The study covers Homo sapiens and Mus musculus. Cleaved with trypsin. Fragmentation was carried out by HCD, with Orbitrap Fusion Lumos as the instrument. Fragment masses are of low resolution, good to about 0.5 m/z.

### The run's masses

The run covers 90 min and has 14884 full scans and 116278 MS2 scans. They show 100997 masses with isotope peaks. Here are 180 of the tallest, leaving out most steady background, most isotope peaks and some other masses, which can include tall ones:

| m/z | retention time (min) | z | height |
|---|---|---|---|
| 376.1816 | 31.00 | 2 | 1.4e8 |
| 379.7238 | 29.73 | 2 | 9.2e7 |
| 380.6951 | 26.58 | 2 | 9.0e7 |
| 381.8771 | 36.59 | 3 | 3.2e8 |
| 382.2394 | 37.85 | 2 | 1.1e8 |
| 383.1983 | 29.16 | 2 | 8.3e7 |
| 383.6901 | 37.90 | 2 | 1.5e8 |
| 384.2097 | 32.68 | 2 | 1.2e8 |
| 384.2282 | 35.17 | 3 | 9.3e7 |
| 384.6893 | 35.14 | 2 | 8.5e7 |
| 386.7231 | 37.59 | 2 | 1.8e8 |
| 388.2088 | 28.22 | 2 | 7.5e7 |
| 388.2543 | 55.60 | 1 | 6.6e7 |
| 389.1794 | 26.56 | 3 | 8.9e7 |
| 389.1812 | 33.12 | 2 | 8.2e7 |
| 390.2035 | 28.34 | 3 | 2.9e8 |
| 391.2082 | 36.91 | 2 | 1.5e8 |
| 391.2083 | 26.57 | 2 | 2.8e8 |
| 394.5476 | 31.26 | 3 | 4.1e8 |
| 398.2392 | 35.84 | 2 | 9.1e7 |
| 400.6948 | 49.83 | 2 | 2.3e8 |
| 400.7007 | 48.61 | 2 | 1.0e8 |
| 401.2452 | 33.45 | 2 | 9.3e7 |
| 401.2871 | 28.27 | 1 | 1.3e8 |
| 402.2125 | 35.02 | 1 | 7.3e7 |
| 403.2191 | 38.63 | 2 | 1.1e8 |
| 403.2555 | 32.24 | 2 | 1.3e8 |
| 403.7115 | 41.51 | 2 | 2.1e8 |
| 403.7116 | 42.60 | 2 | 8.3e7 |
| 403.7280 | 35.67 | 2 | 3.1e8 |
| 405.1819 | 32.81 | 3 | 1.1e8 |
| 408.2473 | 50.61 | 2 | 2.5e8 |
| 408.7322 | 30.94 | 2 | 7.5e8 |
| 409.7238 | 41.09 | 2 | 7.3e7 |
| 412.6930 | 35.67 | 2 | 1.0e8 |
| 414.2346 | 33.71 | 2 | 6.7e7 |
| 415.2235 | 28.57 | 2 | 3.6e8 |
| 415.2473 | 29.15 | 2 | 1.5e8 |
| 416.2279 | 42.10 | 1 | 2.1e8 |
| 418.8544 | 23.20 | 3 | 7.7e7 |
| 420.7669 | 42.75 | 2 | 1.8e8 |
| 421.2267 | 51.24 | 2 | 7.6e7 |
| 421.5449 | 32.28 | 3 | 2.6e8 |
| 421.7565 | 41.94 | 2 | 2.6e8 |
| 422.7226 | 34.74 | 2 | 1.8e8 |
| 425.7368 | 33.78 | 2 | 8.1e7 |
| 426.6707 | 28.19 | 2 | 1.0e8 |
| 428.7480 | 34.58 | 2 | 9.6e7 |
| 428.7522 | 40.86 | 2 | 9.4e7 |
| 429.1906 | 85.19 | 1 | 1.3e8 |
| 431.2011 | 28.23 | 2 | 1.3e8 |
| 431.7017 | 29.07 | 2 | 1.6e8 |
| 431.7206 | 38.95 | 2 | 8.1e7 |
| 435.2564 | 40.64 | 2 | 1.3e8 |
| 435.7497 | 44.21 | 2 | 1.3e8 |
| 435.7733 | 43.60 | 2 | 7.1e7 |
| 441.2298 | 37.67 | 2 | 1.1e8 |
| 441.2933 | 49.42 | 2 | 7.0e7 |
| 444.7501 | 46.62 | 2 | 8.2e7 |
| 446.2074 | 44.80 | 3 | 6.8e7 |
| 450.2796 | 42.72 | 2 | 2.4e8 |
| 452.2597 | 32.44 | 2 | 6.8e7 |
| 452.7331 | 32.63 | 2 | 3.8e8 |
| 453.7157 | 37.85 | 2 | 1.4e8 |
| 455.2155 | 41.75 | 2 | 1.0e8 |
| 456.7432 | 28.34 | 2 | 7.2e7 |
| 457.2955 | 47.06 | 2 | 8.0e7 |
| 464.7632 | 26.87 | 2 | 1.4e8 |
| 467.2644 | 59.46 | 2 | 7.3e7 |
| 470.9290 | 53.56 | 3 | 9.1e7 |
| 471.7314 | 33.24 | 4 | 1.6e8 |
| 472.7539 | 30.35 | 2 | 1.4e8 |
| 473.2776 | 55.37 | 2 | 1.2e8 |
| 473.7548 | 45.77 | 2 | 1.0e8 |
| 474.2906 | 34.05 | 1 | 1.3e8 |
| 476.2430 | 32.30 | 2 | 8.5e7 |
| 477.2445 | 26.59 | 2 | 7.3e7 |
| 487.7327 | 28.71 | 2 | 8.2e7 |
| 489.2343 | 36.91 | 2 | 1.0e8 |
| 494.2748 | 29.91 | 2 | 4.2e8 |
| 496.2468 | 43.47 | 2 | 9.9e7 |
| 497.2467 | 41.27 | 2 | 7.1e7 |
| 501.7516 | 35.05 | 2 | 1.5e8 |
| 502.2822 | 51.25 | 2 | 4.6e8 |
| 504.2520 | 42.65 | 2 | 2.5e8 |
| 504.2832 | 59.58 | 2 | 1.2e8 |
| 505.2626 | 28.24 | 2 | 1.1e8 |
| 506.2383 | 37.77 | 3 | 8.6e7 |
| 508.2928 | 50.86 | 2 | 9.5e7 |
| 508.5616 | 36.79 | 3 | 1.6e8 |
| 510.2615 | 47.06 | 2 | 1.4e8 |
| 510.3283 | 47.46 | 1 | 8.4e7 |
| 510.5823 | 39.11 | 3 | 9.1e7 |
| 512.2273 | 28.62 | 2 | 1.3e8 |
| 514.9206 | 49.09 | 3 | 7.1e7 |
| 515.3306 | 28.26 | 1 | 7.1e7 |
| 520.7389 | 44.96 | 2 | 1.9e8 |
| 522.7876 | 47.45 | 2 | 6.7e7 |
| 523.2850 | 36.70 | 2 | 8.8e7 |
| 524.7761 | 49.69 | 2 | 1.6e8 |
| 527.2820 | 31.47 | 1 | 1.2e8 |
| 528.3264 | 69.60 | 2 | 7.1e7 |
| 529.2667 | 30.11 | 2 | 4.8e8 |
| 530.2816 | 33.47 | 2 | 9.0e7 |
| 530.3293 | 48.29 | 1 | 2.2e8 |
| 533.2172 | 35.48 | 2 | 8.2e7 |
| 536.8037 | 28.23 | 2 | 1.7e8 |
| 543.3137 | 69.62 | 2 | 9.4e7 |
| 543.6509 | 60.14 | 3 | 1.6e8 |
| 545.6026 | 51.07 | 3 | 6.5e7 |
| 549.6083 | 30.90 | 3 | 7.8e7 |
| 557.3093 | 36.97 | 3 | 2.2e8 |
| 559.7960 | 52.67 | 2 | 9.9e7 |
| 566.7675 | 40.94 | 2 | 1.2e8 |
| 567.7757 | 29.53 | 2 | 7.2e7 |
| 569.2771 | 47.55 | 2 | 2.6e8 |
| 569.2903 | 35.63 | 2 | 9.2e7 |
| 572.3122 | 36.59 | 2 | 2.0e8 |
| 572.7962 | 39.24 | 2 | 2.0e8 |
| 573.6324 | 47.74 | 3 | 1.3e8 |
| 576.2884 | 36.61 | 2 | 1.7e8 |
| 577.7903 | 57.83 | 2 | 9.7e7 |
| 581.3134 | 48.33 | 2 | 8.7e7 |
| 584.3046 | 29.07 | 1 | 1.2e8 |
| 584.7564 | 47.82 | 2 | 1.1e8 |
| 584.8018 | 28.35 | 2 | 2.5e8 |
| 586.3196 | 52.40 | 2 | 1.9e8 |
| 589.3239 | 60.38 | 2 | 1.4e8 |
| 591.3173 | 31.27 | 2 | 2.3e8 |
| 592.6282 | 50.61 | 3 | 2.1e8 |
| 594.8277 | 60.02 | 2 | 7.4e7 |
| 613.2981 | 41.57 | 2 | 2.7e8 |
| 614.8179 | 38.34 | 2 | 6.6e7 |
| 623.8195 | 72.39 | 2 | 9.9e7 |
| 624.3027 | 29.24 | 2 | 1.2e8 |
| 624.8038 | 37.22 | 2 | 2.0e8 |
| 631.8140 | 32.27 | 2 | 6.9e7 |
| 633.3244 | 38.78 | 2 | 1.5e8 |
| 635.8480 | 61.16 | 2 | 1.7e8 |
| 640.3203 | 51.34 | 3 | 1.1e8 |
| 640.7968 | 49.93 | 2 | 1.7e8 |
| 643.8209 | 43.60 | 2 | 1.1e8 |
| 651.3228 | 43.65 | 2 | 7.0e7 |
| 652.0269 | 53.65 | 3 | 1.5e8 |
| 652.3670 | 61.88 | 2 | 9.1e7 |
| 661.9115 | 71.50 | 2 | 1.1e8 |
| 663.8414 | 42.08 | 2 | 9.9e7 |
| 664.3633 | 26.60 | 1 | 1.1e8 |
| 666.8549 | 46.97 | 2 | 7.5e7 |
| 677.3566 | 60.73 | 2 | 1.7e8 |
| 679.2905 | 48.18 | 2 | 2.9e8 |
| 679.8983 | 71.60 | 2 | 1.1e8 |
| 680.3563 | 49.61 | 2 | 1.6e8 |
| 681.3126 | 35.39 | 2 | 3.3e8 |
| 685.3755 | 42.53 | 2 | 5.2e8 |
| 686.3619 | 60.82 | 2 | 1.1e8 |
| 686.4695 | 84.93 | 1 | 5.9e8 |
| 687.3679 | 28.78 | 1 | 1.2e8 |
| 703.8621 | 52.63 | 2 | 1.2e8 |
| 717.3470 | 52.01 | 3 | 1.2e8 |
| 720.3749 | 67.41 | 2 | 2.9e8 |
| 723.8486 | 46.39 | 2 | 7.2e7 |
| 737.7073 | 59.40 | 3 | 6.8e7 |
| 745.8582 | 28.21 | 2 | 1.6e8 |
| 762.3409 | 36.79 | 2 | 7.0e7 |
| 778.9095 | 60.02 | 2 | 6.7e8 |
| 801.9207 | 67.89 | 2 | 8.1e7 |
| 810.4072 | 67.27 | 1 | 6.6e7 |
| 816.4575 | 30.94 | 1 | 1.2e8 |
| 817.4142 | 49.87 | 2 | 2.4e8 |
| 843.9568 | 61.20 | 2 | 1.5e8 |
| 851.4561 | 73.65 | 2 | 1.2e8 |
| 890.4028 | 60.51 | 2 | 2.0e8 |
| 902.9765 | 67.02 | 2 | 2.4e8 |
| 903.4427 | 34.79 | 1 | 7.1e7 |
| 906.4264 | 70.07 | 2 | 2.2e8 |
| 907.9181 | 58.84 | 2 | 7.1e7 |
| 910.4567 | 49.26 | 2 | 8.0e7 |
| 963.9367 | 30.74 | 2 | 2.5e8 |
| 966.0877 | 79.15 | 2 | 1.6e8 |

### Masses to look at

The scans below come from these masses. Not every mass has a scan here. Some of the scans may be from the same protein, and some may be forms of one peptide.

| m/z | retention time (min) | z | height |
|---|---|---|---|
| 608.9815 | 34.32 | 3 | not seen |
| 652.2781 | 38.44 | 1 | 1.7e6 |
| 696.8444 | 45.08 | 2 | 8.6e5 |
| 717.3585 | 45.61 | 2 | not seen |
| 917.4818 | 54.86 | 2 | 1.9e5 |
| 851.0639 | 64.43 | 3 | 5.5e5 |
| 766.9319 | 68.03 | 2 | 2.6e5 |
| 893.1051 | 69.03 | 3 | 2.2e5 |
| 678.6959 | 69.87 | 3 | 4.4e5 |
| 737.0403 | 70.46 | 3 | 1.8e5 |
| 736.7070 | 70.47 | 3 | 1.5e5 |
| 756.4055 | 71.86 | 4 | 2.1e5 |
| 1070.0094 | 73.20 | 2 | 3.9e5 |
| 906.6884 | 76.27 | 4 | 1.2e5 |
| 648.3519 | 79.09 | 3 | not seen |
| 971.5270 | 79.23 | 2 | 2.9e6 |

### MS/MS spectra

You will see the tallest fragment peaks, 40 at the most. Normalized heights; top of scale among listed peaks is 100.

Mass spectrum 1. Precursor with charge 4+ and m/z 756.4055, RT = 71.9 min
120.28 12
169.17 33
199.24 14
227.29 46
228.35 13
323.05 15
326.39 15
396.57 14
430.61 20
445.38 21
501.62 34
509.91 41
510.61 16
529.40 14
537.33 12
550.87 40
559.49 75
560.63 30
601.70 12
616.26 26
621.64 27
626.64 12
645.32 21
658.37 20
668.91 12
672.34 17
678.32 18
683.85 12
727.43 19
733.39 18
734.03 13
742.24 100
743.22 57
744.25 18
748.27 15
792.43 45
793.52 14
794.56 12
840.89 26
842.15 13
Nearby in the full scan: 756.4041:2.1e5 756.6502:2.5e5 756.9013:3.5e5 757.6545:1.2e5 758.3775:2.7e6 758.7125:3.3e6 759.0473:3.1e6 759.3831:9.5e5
Annotation: y5 at 559.49; y5+i at 560.63; y13^2 at 734.03
Likeliest peptide: QQEEAEWESINVLLMMHGLKPLSLVK
Probability: 0.45
Also possible: HIADLAGNPEVILPVPAFNVINGGSHAGNK as its M+1 isotope, 0.30
More than one peptide fits the precursor and some of the fragments.
From: Centrosomal protein of 70 kDa (CEP70, Q8NHQ1, Homo sapiens), if the peptide is right

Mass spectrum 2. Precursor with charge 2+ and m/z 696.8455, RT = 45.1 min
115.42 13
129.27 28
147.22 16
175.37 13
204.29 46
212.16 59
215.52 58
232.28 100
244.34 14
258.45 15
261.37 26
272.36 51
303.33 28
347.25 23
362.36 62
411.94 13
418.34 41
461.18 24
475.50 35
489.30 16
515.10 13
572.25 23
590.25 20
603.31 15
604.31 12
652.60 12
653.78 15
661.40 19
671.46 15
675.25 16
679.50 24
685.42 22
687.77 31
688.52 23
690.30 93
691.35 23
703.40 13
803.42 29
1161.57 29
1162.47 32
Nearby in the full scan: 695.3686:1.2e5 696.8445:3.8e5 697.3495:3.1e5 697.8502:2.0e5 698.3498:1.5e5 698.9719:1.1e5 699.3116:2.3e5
Annotation: y2 or b2 at 232.28; a2 at 204.29; b4 at 418.34; precursor-18^2 at 687.77; b11 or y11 at 1161.57; b8-18 at 803.42; b3 at 303.33; a5 at 461.18; b7-18 at 675.25; b5 at 489.30; y1 at 175.37
Likeliest peptide: C[Carbamidomethyl]AADAGM[Oxidation]KRALGR
Probability: 0.99
Also possible: n/a
From: Lysophosphatidylserine lipase ABHD12 (ABHD12, Q8N2K0, Homo sapiens)

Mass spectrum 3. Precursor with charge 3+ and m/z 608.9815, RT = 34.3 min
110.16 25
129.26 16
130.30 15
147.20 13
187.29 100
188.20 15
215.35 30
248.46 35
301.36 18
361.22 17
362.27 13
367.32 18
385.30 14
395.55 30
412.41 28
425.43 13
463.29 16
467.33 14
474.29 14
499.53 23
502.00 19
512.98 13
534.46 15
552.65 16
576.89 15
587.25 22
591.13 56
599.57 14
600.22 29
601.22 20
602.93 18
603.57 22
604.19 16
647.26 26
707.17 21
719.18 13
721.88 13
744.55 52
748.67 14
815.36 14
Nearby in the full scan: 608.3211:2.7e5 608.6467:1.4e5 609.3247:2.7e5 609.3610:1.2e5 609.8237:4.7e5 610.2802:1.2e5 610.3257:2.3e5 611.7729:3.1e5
Annotation: b6 at 600.22; y4 at 412.41; imm. H at 110.16; y5 or y15^3 at 499.53; b14^2 at 707.17; b10^2 at 502.00; precursor-18^3 at 602.93; y1-18 at 129.26; y15^2 at 748.67; y1 at 147.20; y10^2 at 512.98
Likeliest peptide: KAEVDGSLSDSHVSPPAK as its M+1 isotope
Probability: 0.25
Also possible: n/a
From: ATPase family, AAA domain containing 2B (Atad2b, E9Q166), if the peptide is right

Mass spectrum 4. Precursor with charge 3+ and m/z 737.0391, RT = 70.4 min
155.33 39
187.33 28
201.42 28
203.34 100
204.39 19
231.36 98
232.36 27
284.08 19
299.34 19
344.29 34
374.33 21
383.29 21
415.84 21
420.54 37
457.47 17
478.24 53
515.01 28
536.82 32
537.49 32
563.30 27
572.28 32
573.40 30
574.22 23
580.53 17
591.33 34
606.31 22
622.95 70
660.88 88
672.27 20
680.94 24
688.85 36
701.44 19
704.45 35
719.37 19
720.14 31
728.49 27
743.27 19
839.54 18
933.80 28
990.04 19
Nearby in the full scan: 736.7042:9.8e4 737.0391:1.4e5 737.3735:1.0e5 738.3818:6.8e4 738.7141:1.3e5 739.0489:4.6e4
Annotation: none
Likeliest peptide: no peptide assigned

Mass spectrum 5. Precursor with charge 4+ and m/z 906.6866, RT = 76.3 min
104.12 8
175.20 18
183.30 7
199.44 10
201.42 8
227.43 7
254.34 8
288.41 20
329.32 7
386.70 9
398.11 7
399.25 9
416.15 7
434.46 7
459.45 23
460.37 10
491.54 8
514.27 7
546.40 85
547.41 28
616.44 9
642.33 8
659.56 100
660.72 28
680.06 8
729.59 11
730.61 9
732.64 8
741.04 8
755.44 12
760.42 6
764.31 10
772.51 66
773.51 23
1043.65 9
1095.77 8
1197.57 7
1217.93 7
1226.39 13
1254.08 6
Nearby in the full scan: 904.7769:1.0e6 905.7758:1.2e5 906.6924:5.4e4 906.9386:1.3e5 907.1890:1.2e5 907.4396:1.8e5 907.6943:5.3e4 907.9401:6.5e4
Annotation: y5 at 659.56; y4 at 546.40; y6 at 772.51; y5+i at 660.72; y4+i at 547.41; y3 at 459.45; y6+i at 773.51; y2 at 288.41; y1 at 175.20; y6-17 at 755.44; y9 or y21^2 at 1043.65; y11^2 at 616.44; b4-18 at 399.25; y6^2 at 386.70; y5-17 at 642.33; imm. M at 104.12; b2-18 at 183.30
Likeliest peptide: EAESC[Carbamidomethyl]DC[Carbamidomethyl]LQGFQLTHSLGGGTGSGMGTLLISK[Carbamyl]IR
Probability: 0.20
Also possible: EAESC[Carbamidomethyl]DC[Carbamidomethyl]LQGFQLTHSLGGGTGSGMGTLLLSK[Carbamyl]IR, 0.20
I/L variants: identical fragment masses.
From: Tubulin beta-5 chain (Tubb5, P99024) (or a close relative), if the peptide is right

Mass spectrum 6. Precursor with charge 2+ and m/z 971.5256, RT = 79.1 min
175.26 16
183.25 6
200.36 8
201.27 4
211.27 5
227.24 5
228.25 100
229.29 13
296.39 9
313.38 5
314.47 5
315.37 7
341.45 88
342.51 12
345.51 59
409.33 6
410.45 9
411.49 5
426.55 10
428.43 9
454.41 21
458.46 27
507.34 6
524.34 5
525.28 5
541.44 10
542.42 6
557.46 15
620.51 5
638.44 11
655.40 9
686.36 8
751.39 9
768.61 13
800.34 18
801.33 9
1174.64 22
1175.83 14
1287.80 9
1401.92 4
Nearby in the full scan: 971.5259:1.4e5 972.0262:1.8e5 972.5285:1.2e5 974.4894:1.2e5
Annotation: b2 at 228.25; b3 at 341.45; y3 at 345.51; y4 at 458.46; y10 at 1174.64; b4 at 454.41; y1 at 175.26; y5 at 557.46; y10+i at 1175.83; b7 at 768.61; b6-17 at 638.44; a4 at 426.55; b5 at 541.44; y11 at 1287.80; b6 at 655.40; a2 at 200.36; a3 at 313.38; b5-17 at 524.34; b2-17 at 211.27; y12 at 1401.92
Likeliest peptide: LNIISNLDC[Carbamidomethyl]VNEVIGIR
Probability: 0.99
Also possible: n/a
From: Serine/threonine-protein phosphatase 2A 65 kDa regulatory subunit A alpha isoform (Ppp2r1a, Q76MZ3) (or a close relative)

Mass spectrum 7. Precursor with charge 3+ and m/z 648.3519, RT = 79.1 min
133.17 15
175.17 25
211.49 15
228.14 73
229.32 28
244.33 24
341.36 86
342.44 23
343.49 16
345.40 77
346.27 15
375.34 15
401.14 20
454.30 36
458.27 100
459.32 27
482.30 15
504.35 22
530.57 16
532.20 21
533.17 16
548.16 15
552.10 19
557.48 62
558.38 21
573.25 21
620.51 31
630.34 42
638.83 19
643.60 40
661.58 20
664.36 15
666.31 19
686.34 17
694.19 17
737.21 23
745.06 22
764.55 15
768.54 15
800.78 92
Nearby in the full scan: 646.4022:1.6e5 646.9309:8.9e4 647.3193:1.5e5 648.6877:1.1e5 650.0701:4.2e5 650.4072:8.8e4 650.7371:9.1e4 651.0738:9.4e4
Annotation: y4 at 458.27; y7 at 800.78; b3 at 341.36; y3 at 345.40; b2 at 228.14; y5 at 557.48; b4 at 454.30; y4+i at 459.32; y1 at 175.17; y13^2 at 745.06; y5+i at 558.38; y6 at 686.34; y9^2 at 530.57; b7 at 768.54
Likeliest peptide: LNIISNLDC[Carbamidomethyl]VNEVIGIR as its M+1 isotope
Probability: 0.85
Also possible: n/a
From: Serine/threonine-protein phosphatase 2A 65 kDa regulatory subunit A alpha isoform (Ppp2r1a, Q76MZ3) (or a close relative)

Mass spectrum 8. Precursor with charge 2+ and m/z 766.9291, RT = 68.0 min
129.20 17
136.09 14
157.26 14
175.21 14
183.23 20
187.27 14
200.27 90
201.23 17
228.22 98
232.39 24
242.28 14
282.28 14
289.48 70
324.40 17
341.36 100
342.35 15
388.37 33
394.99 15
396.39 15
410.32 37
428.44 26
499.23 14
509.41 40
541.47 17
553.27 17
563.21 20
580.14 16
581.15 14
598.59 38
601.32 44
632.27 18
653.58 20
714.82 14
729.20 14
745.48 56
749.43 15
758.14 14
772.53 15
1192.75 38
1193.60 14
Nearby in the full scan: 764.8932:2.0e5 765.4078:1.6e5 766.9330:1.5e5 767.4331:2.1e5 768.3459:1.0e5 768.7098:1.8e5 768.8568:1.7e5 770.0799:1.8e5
Annotation: b3 at 341.36; b2 at 228.22; a2 at 200.27; y3 at 289.48; y6 at 601.32; b5-18 at 509.41; b6 at 598.59; y11 at 1192.75; b4-18 at 410.32; y4 at 388.37; b4 at 428.44; y2 at 232.39; y12^2 at 653.58; b3-17 at 324.40; y7 at 772.53; imm. Y at 136.09; y11+i at 1193.60; precursor-18^2 at 758.14; y1 at 175.21; y1-18 at 157.26
Likeliest peptide: NLLSVAYK[Carbamyl]NVVGGR
Probability: 0.85
Also possible: n/a
From: 14-3-3 protein theta (Ywhaq, P68254)

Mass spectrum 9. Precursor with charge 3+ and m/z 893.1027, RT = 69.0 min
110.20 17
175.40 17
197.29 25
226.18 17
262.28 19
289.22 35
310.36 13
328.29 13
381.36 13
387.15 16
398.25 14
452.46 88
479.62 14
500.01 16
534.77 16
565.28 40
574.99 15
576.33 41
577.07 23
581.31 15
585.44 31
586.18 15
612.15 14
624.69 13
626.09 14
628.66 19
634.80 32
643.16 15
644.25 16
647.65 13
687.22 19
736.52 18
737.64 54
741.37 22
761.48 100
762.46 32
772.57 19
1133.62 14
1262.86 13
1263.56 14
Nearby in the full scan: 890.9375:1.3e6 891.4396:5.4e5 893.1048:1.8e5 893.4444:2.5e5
Annotation: y6 at 761.48; y3 at 452.46; y4 at 565.28; y2 at 289.22; y6+i at 762.46; b11-18^2 at 634.80; b6 at 741.37; b13^2 at 772.57; y12-18^2 at 736.52; y1 at 175.40; imm. H at 110.20; b11^2 at 644.25; y9 at 1133.62; b3 at 398.25; y6^2 at 381.36; y10 at 1262.86
Likeliest peptide: IFHDLDMLTTVQEENEPVIYNR as its M+1 isotope
Probability: 0.75
Also possible: IFHDLDMLTTVQ[Deamidated]EENEPVIYNR, 0.05
The 1 Da shift has two readings: isotope or deamidation.
From: Serine beta-lactamase-like protein LACTB, mitochondrial (Lactb, Q9EP89)

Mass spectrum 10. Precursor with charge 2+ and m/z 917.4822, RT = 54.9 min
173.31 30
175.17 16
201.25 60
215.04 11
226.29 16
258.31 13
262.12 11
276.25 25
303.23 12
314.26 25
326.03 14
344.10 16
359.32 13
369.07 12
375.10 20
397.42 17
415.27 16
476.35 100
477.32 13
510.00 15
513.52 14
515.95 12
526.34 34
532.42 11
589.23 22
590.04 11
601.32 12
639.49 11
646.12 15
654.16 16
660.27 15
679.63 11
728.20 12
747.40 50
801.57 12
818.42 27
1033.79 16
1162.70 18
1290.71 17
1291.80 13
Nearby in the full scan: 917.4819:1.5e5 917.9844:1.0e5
Annotation: y4 at 476.35; b2 at 201.25; y7 at 747.40; b5-18 at 526.34; a2 at 173.31; y8 at 818.42; y2 at 276.25; b3 at 314.26; y5 at 589.23; y3 at 375.10; y11 at 1162.70; y12 at 1290.71; b4-18 at 397.42; y1 at 175.17; y10 at 1033.79; b4 at 415.27; y6 at 660.27; y12^2 at 646.12; y12+i at 1291.80; y4+i at 477.32; b7 at 801.57; y5+i at 590.04
Likeliest peptide: SILTEQESQASAITVTR
Probability: 0.99
Also possible: n/a
From: Mitochondrial Rho GTPase 1 (Rhot1, Q8BG51)

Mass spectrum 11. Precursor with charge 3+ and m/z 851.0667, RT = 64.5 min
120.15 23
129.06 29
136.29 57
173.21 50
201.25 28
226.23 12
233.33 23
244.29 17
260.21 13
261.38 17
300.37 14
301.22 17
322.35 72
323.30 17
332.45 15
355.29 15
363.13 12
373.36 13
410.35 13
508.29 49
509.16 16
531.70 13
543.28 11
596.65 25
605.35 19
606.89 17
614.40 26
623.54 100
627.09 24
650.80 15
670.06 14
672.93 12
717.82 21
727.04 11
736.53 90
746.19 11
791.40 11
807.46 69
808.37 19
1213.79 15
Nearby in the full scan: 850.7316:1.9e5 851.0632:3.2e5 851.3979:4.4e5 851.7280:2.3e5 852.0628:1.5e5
Annotation: y5 at 623.54; y6 at 736.53; y2 at 322.35; y7 at 807.46; imm. Y at 136.29; y4 at 508.29; b6 at 614.40; imm. F at 120.15; b11^2 or y5-18 at 605.35; y10^2 at 606.89; y4+i at 509.16; b12^2 at 670.06; b4 at 410.35; b2 at 226.23; b13^2 or y12-18^2 at 727.04
Likeliest peptide: KPALGFYDTSEENYQALDADFR as its M+1 isotope
Probability: 0.85
Also possible: n/a
From: Cell division cycle 5-like protein (Cdc5l, Q6A068)

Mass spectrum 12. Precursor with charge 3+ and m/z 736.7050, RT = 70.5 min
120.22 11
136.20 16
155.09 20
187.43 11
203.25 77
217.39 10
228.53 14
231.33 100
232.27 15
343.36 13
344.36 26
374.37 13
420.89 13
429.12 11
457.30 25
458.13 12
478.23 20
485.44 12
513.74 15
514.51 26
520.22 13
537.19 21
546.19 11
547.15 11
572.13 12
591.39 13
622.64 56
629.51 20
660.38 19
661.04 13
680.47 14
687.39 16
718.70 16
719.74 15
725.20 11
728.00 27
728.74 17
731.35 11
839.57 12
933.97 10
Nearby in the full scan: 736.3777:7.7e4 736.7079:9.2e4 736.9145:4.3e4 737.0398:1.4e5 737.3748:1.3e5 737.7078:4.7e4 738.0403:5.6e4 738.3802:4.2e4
Annotation: b2 at 231.33; a2 at 203.25; y16^3 at 622.64; b3 at 344.36; y3 at 457.30; y17^3 at 660.38; imm. Y at 136.20; b10-18^2 at 591.39; y7 at 839.57; b13-18^2 at 725.20; imm. F at 120.22
Likeliest peptide: VMLPGQC[Carbamidomethyl]HYLGLPVADYFK
Probability: 0.90
Also possible: n/a
From: ERI1 exoribonuclease 3 (Eri3, Q8C460)

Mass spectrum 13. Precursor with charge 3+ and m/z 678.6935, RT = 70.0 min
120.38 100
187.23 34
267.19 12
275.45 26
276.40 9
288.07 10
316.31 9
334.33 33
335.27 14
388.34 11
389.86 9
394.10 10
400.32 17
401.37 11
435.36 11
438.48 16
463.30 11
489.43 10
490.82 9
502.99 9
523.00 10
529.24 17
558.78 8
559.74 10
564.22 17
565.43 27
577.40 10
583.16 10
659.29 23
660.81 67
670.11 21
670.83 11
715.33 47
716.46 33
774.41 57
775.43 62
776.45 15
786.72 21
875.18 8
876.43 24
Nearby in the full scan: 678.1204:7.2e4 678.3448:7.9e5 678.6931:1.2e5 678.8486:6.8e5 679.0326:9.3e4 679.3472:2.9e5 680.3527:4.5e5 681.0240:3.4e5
Annotation: y6 at 715.33; b8-18 at 659.29; y3 at 400.32; y4 at 529.24
Likeliest peptide: GPPPSGIATLVSGIAGEEPQR as its M+1 isotope
Probability: 0.30
Also possible: n/a
From: Dynactin subunit 1 (Dctn1, O08788), if the peptide is right

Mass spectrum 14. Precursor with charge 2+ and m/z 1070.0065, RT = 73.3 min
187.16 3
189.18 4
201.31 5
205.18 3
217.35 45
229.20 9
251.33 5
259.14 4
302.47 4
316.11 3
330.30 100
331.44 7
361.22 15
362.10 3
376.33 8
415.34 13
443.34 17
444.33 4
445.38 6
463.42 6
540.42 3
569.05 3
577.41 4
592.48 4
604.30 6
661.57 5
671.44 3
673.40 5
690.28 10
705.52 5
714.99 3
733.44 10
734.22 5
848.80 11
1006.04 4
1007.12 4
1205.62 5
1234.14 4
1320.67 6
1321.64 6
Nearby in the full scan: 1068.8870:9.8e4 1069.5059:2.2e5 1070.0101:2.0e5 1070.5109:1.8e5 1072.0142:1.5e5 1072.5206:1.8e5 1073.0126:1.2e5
Annotation: b3 at 330.30; b2 at 217.35; b4 at 443.34; y3 at 361.22; a4 at 415.34; y15^2 or y7 at 848.80; y6 at 733.44; y12 at 1320.67; y5 at 604.30; a2 at 189.18; b4+i at 444.33; b6 at 671.44; b5 at 540.42; y3+i at 362.10
Likeliest peptide: SEIIPMFSNLASDEQDSVR as its M+1 isotope
Probability: 0.70
Also possible: SEIIPMFSN[Deamidated]LASDEQDSVR, 0.15
The 1 Da shift has two readings: isotope or deamidation.
From: Serine/threonine-protein phosphatase 2A 65 kDa regulatory subunit A alpha isoform (Ppp2r1a, Q76MZ3)

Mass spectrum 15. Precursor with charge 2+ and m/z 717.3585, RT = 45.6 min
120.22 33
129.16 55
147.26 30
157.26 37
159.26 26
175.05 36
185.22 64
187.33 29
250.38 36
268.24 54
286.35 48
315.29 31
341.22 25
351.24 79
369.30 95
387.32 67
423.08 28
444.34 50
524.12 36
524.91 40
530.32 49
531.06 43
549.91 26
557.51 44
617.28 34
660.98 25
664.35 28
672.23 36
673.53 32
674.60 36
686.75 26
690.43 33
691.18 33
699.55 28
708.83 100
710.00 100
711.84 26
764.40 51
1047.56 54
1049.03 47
Annotation: b4-18 at 369.30; b4 at 387.32; b2 at 185.22; b3-18 at 268.24; y10 at 1047.56; y7 at 764.40; y5 at 530.32; b3 at 286.35; a2 or y1-18 at 157.26; y1 at 175.05; y6 at 617.28; imm. F at 120.22
Likeliest peptide: SPTTPSVFSPSGNR
Probability: 0.95
Also possible: n/a
From: Negative elongation factor A (Nelfa, Q8BG30)

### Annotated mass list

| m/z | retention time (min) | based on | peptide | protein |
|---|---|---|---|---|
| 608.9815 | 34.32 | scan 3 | KAEVDGSLSDSHVSPPAK as its M+1 isotope (only a guess) | Atad2b, if the peptide is right |
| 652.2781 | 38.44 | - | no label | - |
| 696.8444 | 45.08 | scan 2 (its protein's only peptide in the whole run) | C[Carbamidomethyl]AADAGM[Oxidation]KRALGR | ABHD12 (rests on one peptide) |
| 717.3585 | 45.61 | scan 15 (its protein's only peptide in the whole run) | SPTTPSVFSPSGNR | Nelfa (rests on one peptide) |
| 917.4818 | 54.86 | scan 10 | SILTEQESQASAITVTR | Rhot1 |
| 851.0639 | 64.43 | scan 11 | KPALGFYDTSEENYQALDADFR as its M+1 isotope | Cdc5l |
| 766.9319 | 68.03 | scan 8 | NLLSVAYK[Carbamyl]NVVGGR | Ywhaq |
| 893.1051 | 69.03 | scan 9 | IFHDLDMLTTVQEENEPVIYNR as its M+1 isotope (uncertain) | Lactb |
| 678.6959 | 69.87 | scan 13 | GPPPSGIATLVSGIAGEEPQR as its M+1 isotope (only a guess) | Dctn1, if the peptide is right |
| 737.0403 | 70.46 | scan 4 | no label | - |
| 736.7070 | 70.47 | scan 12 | VMLPGQC[Carbamidomethyl]HYLGLPVADYFK | Eri3 |
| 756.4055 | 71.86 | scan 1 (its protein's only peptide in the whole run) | QQEEAEWESINVLLMMHGLKPLSLVK (only a guess) | CEP70, if the peptide is right (rests on one peptide) |
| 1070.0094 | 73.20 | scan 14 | SEIIPMFSNLASDEQDSVR as its M+1 isotope (uncertain) | Ppp2r1a |
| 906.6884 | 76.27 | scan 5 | EAESC[Carbamidomethyl]DC[Carbamidomethyl]LQGFQLTHSLGGGTGSGMGTLLISK[Carbamyl]IR (only a guess) | Tubb5 (or a close relative), if the peptide is right |
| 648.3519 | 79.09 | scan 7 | LNIISNLDC[Carbamidomethyl]VNEVIGIR as its M+1 isotope | Ppp2r1a (or a close relative) |
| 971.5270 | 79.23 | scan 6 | LNIISNLDC[Carbamidomethyl]VNEVIGIR | Ppp2r1a (or a close relative) |

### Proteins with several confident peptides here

- Scans 6, 7 and 14: 2 peptides of Serine/threonine-protein phosphatase 2A 65 kDa regulatory subunit A alpha isoform (Ppp2r1a, Q76MZ3). These scans cover residues 203-221 and 382-398 of its 589 residues. 1 of the peptides could also come from a close relative.